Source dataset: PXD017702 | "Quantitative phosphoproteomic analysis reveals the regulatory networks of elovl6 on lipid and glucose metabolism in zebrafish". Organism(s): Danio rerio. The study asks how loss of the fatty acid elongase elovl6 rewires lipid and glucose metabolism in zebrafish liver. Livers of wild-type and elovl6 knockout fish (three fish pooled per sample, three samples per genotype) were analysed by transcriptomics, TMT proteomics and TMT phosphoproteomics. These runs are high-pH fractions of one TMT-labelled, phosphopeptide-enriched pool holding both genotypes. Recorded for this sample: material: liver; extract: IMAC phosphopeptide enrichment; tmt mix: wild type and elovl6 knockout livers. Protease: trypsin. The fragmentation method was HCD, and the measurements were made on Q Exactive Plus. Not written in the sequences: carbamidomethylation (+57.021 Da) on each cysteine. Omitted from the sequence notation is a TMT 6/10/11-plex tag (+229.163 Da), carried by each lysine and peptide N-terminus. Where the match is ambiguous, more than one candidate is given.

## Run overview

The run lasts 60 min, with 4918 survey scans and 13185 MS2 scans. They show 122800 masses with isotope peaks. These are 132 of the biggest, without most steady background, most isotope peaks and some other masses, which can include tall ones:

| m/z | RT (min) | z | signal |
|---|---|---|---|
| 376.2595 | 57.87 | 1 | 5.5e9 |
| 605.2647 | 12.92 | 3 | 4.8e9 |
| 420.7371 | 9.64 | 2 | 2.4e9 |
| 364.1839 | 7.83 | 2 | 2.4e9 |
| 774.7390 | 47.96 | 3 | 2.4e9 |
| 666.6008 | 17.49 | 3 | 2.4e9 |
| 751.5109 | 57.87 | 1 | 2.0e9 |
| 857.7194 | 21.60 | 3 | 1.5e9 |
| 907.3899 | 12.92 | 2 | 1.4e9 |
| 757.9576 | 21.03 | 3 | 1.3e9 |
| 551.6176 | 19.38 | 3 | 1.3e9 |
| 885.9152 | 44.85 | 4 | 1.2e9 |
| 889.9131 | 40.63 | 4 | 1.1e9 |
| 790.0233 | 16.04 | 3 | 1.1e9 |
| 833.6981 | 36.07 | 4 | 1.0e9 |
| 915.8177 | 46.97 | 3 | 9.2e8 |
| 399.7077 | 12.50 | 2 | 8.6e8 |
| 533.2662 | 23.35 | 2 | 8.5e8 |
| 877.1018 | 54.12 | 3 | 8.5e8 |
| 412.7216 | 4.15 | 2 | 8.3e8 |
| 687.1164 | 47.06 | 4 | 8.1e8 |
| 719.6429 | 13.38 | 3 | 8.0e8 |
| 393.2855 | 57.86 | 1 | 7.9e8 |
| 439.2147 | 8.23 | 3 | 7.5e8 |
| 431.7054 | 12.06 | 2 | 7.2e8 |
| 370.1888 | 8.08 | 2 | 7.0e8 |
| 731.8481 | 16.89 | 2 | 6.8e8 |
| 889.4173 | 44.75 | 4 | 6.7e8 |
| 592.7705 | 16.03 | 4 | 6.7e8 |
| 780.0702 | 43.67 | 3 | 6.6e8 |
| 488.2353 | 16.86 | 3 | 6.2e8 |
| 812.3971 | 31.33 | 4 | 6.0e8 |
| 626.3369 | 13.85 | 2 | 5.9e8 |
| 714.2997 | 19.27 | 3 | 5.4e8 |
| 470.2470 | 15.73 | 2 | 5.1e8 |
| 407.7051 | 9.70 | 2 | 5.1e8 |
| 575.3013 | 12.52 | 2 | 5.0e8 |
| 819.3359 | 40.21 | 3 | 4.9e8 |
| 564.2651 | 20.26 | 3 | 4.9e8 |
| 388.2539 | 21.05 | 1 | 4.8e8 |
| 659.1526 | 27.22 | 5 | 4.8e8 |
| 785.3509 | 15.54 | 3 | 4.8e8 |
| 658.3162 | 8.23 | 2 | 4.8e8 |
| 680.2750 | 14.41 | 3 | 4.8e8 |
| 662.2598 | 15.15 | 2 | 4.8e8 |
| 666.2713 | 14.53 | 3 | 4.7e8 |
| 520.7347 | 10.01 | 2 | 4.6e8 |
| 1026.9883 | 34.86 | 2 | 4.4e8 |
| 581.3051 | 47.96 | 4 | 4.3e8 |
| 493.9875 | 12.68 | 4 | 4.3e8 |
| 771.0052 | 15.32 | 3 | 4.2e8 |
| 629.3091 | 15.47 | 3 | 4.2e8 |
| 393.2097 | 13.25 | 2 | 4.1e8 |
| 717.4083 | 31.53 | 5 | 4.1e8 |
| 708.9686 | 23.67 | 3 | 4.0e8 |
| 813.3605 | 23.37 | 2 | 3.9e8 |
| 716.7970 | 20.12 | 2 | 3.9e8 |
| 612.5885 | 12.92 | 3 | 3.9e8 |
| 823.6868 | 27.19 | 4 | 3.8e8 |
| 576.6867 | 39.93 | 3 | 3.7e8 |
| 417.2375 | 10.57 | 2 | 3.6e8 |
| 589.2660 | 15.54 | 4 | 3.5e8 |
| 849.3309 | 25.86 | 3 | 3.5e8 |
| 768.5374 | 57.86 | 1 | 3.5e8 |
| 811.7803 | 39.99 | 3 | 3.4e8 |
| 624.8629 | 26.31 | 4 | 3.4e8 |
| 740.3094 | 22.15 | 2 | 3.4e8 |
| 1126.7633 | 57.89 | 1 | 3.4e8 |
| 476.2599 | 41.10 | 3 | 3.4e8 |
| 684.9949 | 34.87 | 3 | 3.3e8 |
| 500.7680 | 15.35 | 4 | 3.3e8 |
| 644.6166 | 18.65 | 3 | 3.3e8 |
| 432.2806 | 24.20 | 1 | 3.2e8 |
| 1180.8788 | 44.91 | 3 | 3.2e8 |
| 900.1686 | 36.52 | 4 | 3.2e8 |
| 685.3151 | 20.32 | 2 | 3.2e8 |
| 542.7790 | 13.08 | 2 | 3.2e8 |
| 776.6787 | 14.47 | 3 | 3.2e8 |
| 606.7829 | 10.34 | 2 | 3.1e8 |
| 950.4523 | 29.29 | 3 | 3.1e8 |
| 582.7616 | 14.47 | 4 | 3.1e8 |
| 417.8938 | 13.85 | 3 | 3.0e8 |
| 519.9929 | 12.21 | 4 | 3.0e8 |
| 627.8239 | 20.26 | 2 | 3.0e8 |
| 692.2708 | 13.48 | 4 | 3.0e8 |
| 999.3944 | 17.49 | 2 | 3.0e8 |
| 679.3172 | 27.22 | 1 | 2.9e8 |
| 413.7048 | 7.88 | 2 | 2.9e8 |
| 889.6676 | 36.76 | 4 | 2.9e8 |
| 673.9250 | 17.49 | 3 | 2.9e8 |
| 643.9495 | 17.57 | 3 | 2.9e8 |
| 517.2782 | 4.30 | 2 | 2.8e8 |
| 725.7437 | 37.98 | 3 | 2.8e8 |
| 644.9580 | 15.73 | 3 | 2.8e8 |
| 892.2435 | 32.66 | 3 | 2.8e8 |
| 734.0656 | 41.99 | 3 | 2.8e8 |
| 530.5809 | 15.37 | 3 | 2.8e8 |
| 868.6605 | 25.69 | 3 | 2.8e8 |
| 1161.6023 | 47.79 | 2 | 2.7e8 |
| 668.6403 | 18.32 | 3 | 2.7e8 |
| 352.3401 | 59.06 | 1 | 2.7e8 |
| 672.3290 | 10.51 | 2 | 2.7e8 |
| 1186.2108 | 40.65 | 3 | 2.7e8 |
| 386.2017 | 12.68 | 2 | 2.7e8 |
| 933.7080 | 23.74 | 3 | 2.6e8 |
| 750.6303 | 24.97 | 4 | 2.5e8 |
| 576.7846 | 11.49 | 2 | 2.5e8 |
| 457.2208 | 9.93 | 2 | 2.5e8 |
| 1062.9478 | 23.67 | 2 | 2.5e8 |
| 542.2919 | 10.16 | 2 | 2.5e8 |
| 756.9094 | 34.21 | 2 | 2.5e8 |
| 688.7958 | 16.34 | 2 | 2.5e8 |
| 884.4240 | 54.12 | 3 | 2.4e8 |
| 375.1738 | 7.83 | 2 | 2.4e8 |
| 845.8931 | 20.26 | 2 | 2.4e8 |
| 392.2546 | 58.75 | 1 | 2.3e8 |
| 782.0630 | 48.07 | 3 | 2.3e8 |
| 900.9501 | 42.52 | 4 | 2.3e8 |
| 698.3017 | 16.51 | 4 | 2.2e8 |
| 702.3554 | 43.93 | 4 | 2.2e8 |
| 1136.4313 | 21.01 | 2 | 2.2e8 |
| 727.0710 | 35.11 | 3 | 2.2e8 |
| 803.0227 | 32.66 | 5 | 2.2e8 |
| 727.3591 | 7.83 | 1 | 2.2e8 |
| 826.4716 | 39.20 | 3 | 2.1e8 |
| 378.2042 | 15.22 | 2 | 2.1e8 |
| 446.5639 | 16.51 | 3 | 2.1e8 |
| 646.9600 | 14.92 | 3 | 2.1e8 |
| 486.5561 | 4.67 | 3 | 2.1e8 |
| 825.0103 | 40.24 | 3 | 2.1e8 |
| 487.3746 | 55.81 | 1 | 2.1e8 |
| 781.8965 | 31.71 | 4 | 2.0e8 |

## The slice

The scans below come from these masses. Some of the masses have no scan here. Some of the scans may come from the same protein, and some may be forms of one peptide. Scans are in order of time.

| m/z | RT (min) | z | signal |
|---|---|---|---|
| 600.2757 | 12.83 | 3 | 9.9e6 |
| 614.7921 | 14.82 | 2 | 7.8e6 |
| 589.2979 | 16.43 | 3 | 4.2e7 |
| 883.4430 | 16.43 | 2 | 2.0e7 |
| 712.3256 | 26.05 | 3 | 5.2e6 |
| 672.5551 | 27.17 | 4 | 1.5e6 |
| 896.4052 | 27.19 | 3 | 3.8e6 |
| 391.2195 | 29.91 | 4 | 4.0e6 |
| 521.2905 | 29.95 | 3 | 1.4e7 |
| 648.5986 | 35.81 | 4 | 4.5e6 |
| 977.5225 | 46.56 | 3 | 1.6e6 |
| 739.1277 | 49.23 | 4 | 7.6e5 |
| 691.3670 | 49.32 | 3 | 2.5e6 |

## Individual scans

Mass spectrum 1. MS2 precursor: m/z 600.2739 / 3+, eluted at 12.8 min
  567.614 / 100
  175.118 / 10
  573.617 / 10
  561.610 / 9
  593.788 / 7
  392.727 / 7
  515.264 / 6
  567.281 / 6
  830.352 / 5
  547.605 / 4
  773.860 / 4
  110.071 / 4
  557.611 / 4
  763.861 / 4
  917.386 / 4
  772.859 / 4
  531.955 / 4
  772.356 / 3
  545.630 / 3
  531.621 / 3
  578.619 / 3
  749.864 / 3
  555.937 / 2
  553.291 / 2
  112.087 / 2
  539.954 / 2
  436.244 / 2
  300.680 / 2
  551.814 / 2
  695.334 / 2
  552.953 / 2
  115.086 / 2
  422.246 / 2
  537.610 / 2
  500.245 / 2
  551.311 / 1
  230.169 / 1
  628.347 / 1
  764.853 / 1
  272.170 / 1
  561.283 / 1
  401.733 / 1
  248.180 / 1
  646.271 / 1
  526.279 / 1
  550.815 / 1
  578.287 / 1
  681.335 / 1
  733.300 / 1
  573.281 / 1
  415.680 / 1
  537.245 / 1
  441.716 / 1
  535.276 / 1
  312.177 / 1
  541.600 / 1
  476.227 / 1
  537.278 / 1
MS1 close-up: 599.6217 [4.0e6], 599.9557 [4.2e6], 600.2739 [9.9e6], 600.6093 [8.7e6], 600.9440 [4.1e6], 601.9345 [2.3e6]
Peak annotations: y1 (175.118), y2 (312.177), y5 (646.271), y6 (733.300), y7 (830.352), y7++ (415.680), y8 (917.386), y9++ (537.245), y10++ (593.788), b5++ (441.716), b3-H3PO4 (515.264), b4-H3PO4 (628.347), b5-H3PO4++ (392.727), b6-H3PO4++ (436.244), b6-H2O++ (476.227), b11-H3PO4++ (695.334), b12-H3PO4++ (763.861), parent-H3PO4+++ (567.614), imm. H (110.071), imm. R-NH3 (112.087), tag ion (230.169)
Putative peptide: S(+79.97)ESLRSPSSCSHR - tentative; alternatively SES(+79.97)LRSPSSCSHR - tentative
From: LIM domain kinase 2 isoform X1 (limk2, A0AC58JIB7)

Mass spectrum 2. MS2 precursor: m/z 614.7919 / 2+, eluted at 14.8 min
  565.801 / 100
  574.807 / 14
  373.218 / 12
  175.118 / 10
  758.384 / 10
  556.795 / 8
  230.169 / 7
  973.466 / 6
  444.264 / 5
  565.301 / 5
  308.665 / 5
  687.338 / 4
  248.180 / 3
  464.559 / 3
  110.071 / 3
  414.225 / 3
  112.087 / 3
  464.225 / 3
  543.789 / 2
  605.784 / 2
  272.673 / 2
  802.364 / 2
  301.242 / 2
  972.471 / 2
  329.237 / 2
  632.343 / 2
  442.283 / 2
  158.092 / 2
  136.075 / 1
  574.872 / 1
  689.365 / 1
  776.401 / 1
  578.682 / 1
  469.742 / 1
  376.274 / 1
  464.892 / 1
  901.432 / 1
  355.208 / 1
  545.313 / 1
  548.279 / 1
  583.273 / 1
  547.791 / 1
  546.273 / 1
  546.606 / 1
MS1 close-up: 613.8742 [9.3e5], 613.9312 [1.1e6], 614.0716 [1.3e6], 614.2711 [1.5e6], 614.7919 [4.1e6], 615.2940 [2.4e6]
Peak annotations: y1 (175.118), y3 (373.218), b1 (329.237), b2 (444.264), b3 (545.313), b4 (632.343), b5 (689.365), y1-NH3 (158.092), y3-H2O (355.208), y7-H3PO4 (687.338), y8-H3PO4 (802.364), b6-H3PO4 (758.384), a1 (301.242), parent-H3PO4++ (565.801), parent-H2O++ (605.784), imm. R-NH3 (112.087), tag ion (230.169)
Putative peptide: VDTSGS(+79.97)PTR - firm
From: Neuroblast differentiation-associated protein AHNAK-like isoform X1 (LOC795051, A0A8M1PS10)

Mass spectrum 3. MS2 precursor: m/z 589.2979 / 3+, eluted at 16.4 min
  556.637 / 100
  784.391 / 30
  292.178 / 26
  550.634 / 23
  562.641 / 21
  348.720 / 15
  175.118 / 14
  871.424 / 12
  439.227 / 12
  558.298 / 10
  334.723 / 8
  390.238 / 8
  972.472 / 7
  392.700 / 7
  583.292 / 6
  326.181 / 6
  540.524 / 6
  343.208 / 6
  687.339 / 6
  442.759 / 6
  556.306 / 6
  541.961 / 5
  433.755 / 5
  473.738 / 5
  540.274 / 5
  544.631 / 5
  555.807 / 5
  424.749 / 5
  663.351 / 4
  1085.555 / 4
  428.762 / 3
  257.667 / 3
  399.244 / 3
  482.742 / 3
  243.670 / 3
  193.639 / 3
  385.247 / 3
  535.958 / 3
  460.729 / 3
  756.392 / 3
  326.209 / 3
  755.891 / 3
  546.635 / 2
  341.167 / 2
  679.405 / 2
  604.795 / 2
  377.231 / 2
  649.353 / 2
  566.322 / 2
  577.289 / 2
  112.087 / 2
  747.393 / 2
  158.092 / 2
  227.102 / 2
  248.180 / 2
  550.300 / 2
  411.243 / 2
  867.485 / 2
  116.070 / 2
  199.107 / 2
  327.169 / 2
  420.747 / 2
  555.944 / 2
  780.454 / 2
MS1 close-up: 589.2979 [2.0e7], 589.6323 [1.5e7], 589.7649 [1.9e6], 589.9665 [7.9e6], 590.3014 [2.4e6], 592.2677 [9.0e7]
Peak annotations: y1 (175.118), y3 (343.208), y5 (558.298), y6 (687.339), y7 (784.391), y7++ (392.700), y8 (871.424), y9 (972.472), y10 (1085.555), b1++ (193.639), b2++ (257.667), b3++ (341.167), b7++ (540.274), b8++ (604.795), y1-NH3 (158.092), y3-NH3 (326.181), b3-H3PO4++ (292.178), b4-H3PO4++ (348.720), b5-H3PO4++ (399.244), b5-H2O++ (439.227), b6-H3PO4++ (442.759), b6-H2O++ (482.742), b8-H3PO4++ (555.807), b10-H3PO4++ (663.351), b12-H3PO4++ (747.393), parent-H3PO4+++ (556.637), parent-H2O+++ (583.292), int PE-CO (199.107), int PE (227.102), imm. R-NH3 (112.087), b8-H3PO4++ M+1 (556.306)
Putative peptide: RQS(+79.97)LTSPESQPAR - firm
From: Probable E3 ubiquitin-protein ligase HERC1 isoform X1 (herc1, A0A8M9Q2F0)

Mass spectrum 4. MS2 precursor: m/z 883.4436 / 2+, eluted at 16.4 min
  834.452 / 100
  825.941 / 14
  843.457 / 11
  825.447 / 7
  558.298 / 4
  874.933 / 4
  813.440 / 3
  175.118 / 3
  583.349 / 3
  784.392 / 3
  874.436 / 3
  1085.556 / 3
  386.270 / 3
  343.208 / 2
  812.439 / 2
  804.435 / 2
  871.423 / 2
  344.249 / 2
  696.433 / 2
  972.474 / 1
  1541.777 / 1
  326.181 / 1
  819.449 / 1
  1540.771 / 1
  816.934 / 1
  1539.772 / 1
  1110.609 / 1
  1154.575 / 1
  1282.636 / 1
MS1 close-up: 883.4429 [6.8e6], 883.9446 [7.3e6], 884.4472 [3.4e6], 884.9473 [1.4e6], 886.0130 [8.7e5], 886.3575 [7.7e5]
Same neutral mass as scan 3, at another charge and at about the same time. The peaks in common include scan 3's y1, y3, y5, y7, y8, y9 and y10.
Peak annotations: y1 (175.118), y3 (343.208), y5 (558.298), y7 (784.392), y8 (871.423), y9 (972.474), y10 (1085.556), b1 (386.270), y3-NH3 (326.181), y11-H3PO4 (1154.575), y12-H3PO4 (1282.636), b3-H3PO4 (583.349), b4-H3PO4 (696.433), b8-H3PO4 (1110.609), parent-H3PO4++ (834.452), parent-H2O++ (874.436), parent-NH3++ (874.933)
Putative peptide: RQS(+79.97)LTSPESQPAR - firm
From: Probable E3 ubiquitin-protein ligase HERC1 isoform X1 (herc1, A0A8M9Q2F0)

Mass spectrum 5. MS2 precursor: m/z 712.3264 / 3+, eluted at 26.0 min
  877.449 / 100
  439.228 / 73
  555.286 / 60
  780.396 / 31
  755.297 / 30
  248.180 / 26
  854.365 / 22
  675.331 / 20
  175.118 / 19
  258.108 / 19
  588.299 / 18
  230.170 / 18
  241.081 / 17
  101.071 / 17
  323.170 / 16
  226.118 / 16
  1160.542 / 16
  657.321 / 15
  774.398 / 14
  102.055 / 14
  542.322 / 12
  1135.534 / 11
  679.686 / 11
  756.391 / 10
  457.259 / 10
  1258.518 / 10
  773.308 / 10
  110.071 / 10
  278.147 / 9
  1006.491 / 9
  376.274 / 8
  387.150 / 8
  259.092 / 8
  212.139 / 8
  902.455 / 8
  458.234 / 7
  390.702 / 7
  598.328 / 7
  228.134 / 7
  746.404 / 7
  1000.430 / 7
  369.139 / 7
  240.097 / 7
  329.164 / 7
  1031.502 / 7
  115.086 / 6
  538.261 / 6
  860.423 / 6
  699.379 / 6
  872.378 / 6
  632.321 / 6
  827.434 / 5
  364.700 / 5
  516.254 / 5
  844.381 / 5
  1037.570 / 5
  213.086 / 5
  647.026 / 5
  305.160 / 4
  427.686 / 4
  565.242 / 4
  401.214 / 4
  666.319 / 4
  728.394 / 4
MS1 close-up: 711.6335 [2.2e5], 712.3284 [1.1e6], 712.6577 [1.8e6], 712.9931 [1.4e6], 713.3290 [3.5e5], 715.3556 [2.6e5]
Peak annotations: y1 (175.118), y3 (401.214), y4 (458.234), y5 (555.286), y5++ (278.147), y7 (780.396), y7++ (390.702), y8 (877.449), y8++ (439.228), y9 (1006.491), y10 (1135.534), b5 (773.308), b6 (872.378), b7 (1000.430), b9 (1258.518), y5-NH3 (538.261), y6-NH3 (666.319), y8-NH3 (860.423), b3-H3PO4 (457.259), b4-H3PO4 (588.299), b5-H3PO4 (675.331), b5-H2O (755.297), b6-H3PO4 (774.398), b6-H2O (854.365), b7-H3PO4 (902.455), b8-H3PO4 (1031.502), b9-H3PO4 (1160.542), a6 (844.381), int PQ (226.118), int VQ (228.134), int QE-H2O (240.097), int EE-H2O (241.081), int QE (258.108), int EE (259.092), int PPQ (323.170), int QEE-H2O (369.139), int QEE (387.150), imm. Q (101.071), imm. E (102.055), tag ion (230.170)
Putative peptide: TGS(+79.97)MSVQEEPPQPGPER - tentative; alternatively T(+79.97)GSMSVQEEPPQPGPER - tentative
From: Probable E3 ubiquitin-protein ligase HERC1 isoform X1 (herc1, A0A8M9Q2F0)

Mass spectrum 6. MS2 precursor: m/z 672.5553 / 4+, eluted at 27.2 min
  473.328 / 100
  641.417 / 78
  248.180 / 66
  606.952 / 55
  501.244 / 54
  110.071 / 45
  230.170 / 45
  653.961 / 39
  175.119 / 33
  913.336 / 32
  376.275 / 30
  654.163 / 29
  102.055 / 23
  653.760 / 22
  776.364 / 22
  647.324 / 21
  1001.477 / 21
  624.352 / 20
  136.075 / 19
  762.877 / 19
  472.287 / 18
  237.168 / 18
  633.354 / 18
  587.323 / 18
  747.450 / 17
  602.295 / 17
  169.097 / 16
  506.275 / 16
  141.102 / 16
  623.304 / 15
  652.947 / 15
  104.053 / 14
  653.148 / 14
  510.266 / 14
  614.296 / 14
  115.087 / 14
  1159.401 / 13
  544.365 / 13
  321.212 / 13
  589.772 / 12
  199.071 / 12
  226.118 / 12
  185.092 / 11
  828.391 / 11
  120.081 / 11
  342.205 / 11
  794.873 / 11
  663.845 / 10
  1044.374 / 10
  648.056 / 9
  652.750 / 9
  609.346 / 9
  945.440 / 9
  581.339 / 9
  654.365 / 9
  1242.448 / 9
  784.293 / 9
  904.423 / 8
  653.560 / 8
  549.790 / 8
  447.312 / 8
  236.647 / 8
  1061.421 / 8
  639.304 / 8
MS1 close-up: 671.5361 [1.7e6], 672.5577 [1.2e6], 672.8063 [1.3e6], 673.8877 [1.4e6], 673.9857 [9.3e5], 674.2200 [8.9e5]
Peak annotations: y1 (175.119), y4 (510.266), y5 (647.324), y6 (776.364), y7 (904.423), y8 (1001.477), y8++ (501.244), b4-H3PO4++ (342.205), b7-H3PO4++ (506.275), b8-H3PO4++ (549.790), b8-H2O++ (589.772), b9-H2O++ (639.304), b10-H3PO4++ (663.845), b12-H3PO4++ (794.873), parent-H3PO4++++ (648.056), imm. E (102.055), imm. M (104.053), imm. H (110.071), imm. F (120.081), tag ion (230.170)
Putative peptide: RIS(+79.97)DNVDSVEM(+15.99)DPQEHSFTR - firm
From: Probable E3 ubiquitin-protein ligase HERC1 isoform X1 (herc1, A0A8M9Q2F0)

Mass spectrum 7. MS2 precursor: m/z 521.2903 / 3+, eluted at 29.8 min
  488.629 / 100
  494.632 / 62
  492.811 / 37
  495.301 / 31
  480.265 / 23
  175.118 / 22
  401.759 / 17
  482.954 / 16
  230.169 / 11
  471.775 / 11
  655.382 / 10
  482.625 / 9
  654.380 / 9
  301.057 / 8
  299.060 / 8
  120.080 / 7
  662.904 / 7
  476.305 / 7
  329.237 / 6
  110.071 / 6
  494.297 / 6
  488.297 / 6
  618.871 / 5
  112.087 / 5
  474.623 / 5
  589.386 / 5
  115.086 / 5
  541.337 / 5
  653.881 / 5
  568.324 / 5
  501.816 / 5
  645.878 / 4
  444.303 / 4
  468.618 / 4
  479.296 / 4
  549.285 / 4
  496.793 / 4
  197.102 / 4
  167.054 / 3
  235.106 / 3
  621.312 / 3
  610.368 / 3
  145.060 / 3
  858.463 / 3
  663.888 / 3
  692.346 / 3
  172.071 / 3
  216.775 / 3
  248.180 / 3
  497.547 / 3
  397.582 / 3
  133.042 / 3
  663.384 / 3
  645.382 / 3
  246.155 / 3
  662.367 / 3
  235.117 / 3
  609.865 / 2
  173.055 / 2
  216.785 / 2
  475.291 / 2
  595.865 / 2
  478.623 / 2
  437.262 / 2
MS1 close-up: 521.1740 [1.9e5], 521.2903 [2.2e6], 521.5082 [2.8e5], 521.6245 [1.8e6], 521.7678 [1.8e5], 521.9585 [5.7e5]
Peak annotations: y1 (175.118), y2 (246.155), y4 (480.265), b1 (329.237), b2 (476.305), b3 (589.386), b5++ (401.759), y5-H3PO4 (549.285), y6-H3PO4 (662.367), y10-H3PO4++ (568.324), b7-H3PO4++ (492.811), b8-H3PO4++ (541.337), b9-H3PO4++ (609.865), b10-H3PO4++ (645.382), parent-H3PO4+++ (488.629), int PH (235.117), imm. H (110.071), imm. R-NH3 (112.087), imm. F (120.080), tag ion (230.169), b9-H3PO4++ M+1 (610.368), b10-H3PO4++ M+1 (645.878)
Putative peptide: VFIGRLS(+79.97)PHAR - firm
From: Serine/arginine-rich splicing factor 5 (srsf5a, Q6TGT9)

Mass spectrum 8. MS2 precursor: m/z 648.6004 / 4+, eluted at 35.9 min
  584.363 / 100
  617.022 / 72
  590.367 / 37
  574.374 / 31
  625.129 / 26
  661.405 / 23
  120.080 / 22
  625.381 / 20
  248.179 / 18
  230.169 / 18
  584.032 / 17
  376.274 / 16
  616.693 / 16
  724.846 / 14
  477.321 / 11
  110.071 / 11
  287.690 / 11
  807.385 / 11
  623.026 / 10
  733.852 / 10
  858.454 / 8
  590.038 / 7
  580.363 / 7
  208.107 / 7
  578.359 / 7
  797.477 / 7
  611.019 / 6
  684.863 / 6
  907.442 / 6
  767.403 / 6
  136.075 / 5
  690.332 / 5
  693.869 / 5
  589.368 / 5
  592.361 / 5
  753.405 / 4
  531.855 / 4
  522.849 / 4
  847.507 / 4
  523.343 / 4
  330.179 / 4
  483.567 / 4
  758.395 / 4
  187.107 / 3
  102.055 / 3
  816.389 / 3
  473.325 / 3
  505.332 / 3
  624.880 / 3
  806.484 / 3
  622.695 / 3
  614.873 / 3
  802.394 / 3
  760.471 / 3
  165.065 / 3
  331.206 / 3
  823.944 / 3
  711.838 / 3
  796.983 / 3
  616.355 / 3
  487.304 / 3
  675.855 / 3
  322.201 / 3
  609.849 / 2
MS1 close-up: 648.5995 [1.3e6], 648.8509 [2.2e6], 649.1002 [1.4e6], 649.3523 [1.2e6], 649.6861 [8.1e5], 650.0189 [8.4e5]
Peak annotations: y1 (376.274), y2 (477.321), y3 (574.374), y3++ (287.690), y4 (661.405), y4++ (331.206), y5 (760.471), y6 (847.507), y13++ (802.394), b11++ (816.389), y4-H2O++ (322.201), y13-H3PO4++ (753.405), b10-H3PO4++ (693.869), b10-H2O++ (733.852), b11-H3PO4++ (767.403), b11-H2O++ (807.385), b12-H3PO4++ (823.944), b13-H2O++ (907.442), imm. E (102.055), imm. F (120.080), tag ion (230.169)
Putative peptide: KQGSEGGNTS(+79.97)FLSVSPTK - tentative; alternatively KQGSEGGNT(+79.97)SFLSVSPTK - speculative; alternatively KQGS(+79.97)EGGNTSFLSVSPTK - speculative
From: DEP domain-containing MTOR-interacting protein (deptor, A0A8M2BKU4)

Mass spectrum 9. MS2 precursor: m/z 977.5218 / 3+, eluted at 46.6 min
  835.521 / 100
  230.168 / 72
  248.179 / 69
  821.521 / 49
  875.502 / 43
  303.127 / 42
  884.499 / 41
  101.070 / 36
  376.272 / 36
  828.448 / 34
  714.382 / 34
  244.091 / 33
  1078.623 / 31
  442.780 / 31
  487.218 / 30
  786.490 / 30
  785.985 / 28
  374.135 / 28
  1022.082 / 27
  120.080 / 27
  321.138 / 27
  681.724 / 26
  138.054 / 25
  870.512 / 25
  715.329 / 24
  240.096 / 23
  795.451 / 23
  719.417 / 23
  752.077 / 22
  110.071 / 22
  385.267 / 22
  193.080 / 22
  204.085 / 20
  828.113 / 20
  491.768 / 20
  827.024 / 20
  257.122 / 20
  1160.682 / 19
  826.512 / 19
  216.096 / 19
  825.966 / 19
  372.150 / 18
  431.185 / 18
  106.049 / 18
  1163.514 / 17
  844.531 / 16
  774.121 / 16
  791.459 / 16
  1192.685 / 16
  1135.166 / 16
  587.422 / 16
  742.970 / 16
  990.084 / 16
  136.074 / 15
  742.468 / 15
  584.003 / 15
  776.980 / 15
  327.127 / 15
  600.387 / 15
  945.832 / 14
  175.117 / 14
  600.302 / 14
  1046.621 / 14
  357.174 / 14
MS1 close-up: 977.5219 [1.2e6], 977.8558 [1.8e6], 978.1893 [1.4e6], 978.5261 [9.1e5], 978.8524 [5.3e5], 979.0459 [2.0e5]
Peak annotations: y1 (106.049), y2 (193.080), y3 (321.138), y10 (1163.514), b1 (587.422), b4++ (491.768), b7++ (791.459), b9++ (884.499), y3-H2O (303.127), y4-H2O (431.185), b3-H3PO4++ (385.267), b4-H3PO4++ (442.780), b7-H3PO4++ (742.468), b8-H3PO4++ (785.985), b8-H2O++ (825.966), b9-H3PO4++ (835.521), b9-H2O++ (875.502), b12-H3PO4++ (1022.082), b13-H3PO4++ (1078.623), b14-H3PO4++ (1135.166), b15-H3PO4++ (1192.685), int LDQ (357.174), int DQQ (372.150), int PM(+15.99)E (374.135), int PM(+15.99)EI (487.218), int PM(+15.99)EIL (600.302), int LKE (600.387), int PM(+15.99)EILD (715.329), imm. Q (101.070), tag ion (230.168), b7-H3PO4++ M+1 (742.970), b8-H3PO4++ M+1 (786.490)
Putative peptide: KLS(+79.97)DLKESVPM(+15.99)EILDQQSS - firm
From: Type-2 angiotensin II receptor (agtr2, Q5CZS2)

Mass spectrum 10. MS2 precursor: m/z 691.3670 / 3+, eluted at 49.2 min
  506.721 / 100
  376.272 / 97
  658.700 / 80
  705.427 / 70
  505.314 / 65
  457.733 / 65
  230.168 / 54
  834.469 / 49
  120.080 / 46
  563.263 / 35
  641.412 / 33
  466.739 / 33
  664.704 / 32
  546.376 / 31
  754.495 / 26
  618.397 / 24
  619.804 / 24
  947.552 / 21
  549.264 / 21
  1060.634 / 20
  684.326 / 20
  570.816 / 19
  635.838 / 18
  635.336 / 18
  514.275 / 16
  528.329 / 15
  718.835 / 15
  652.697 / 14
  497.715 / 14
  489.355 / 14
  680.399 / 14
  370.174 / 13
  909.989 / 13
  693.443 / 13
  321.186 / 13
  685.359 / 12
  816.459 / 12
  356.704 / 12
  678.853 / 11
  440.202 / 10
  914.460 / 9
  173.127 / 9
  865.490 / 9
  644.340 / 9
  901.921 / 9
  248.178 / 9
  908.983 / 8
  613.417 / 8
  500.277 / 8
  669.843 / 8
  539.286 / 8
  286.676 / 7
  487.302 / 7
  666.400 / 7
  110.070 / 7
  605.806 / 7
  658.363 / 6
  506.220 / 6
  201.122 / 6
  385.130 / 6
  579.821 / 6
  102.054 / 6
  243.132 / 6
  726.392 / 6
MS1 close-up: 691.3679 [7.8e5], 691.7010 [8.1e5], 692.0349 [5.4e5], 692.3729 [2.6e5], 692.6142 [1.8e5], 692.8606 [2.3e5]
Peak annotations: y1 (376.272), y2 (505.314), y3 (618.397), y4 (705.427), y5 (834.469), y6 (947.552), y7 (1060.634), b2++ (286.676), b3++ (370.174), b6++ (506.721), b7++ (563.263), b8++ (619.804), b9++ (684.326), y2-H2O (487.302), y5-H2O (816.459), y8-NH3++ (579.821), y10-H2O++ (658.363), b3-H3PO4++ (321.186), b4-H3PO4++ (356.704), b5-H2O++ (440.202), b6-H3PO4 (914.460), b6-H3PO4++ (457.733), b6-H2O++ (497.715), b7-H3PO4++ (514.275), b8-H3PO4++ (570.816), b9-H3PO4++ (635.336), b10-H3PO4++ (678.853), b10-H2O++ (718.835), parent-H3PO4+++ (658.700), parent-H2O+++ (685.359), int SL-CO (173.127), int SL (201.122), int LE (243.132), imm. E (102.054), tag ion (230.168), b9-H3PO4++ M+1 (635.838)
Putative peptide: WRS(+79.97)ASDILESLEK - firm
From: Metastasis-associated in colon cancer protein 1 isoform X1 (macc1, A0AB32T3T1)

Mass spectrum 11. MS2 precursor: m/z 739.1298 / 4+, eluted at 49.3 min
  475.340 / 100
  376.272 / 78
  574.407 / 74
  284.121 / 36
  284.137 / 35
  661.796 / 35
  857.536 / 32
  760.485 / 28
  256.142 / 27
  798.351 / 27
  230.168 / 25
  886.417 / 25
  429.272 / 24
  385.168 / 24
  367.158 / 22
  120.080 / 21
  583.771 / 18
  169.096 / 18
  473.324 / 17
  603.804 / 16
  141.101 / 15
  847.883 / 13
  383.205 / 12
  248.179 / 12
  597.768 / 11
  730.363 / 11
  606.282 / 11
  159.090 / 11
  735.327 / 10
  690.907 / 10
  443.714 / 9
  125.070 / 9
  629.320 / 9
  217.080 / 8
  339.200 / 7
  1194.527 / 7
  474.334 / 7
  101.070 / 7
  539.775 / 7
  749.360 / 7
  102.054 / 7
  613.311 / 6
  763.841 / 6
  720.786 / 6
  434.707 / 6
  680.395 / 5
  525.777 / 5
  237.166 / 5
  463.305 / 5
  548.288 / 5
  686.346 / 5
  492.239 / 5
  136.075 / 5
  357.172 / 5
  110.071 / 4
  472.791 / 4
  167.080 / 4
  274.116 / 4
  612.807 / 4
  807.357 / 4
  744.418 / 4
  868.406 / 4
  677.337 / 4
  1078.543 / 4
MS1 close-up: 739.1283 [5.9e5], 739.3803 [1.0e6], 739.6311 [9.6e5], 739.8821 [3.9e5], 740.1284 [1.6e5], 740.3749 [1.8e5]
Peak annotations: y1 (376.272), y2 (475.340), y3 (574.407), y4 (760.485), y5 (857.536), y5++ (429.272), b3 (629.320), b4 (730.363), b8 (1194.527), b8++ (597.768), b9++ (661.796), b10++ (735.327), b11++ (763.841), b12++ (807.357), b6-H3PO4 (886.417), b6-H3PO4++ (443.714), b7-H3PO4++ (492.239), b9-H3PO4++ (612.807), b10-H3PO4++ (686.346), b12-H2O++ (798.351), b13-H2O++ (847.883), int PA-CO (141.101), int PA (169.096), int DT (217.080), int PW-CO (256.142), int PAD (284.121), int PW (284.137), int PLQ (339.200), int PWV (383.205), int PADT (385.168), imm. Q (101.070), imm. H (110.071), imm. F (120.080), imm. W (159.090), tag ion (230.168), b9-H3PO4++ M+1 (613.311)
Putative peptide: FHDTSS(+79.97)PLQFGSVPADTPWVVK - tentative; alternatively FHDTS(+79.97)SPLQFGSVPADTPWVVK - speculative
From: Epidermal growth factor receptor pathway substrate 15 (eps15, F1QIJ6)

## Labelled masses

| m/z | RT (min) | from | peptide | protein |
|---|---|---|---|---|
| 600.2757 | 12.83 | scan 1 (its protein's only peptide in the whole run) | S(+79.97)ESLRSPSSCSHR (site uncertain) | limk2 (rests on one peptide) |
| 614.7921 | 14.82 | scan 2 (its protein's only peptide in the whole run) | VDTSGS(+79.97)PTR | Neuroblast differentiation-associated protein AHNAK-like isoform X1 (A0A8M1PS10) (rests on one peptide) |
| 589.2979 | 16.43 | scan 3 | RQS(+79.97)LTSPESQPAR | herc1 |
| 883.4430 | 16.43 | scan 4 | RQS(+79.97)LTSPESQPAR | herc1 |
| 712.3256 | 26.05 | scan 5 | TGS(+79.97)MSVQEEPPQPGPER (site uncertain) | herc1 |
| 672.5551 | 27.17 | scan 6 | RIS(+79.97)DNVDSVEM(+15.99)DPQEHSFTR | herc1 |
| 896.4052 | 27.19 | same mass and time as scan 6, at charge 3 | RIS(+79.97)DNVDSVEM(+15.99)DPQEHSFTR | herc1 |
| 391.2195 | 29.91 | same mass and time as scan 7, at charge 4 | VFIGRLS(+79.97)PHAR | srsf5a |
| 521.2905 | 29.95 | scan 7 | VFIGRLS(+79.97)PHAR | srsf5a |
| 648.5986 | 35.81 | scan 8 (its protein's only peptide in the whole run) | KQGSEGGNTS(+79.97)FLSVSPTK (site uncertain) | deptor (rests on one peptide) |
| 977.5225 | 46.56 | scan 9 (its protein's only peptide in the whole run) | KLS(+79.97)DLKESVPM(+15.99)EILDQQSS | agtr2 (rests on one peptide) |
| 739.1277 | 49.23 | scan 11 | FHDTSS(+79.97)PLQFGSVPADTPWVVK (site uncertain) | eps15 |
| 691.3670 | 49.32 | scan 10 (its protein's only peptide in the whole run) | WRS(+79.97)ASDILESLEK | macc1 (rests on one peptide) |

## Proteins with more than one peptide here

- Scans 3, 4, 5 and 6: 3 peptides of Probable E3 ubiquitin-protein ligase HERC1 isoform X1 (herc1, A0A8M9Q2F0). These scans cover residues 1316-1335, 1395-1411 and 2694-2706 of its 4867 residues.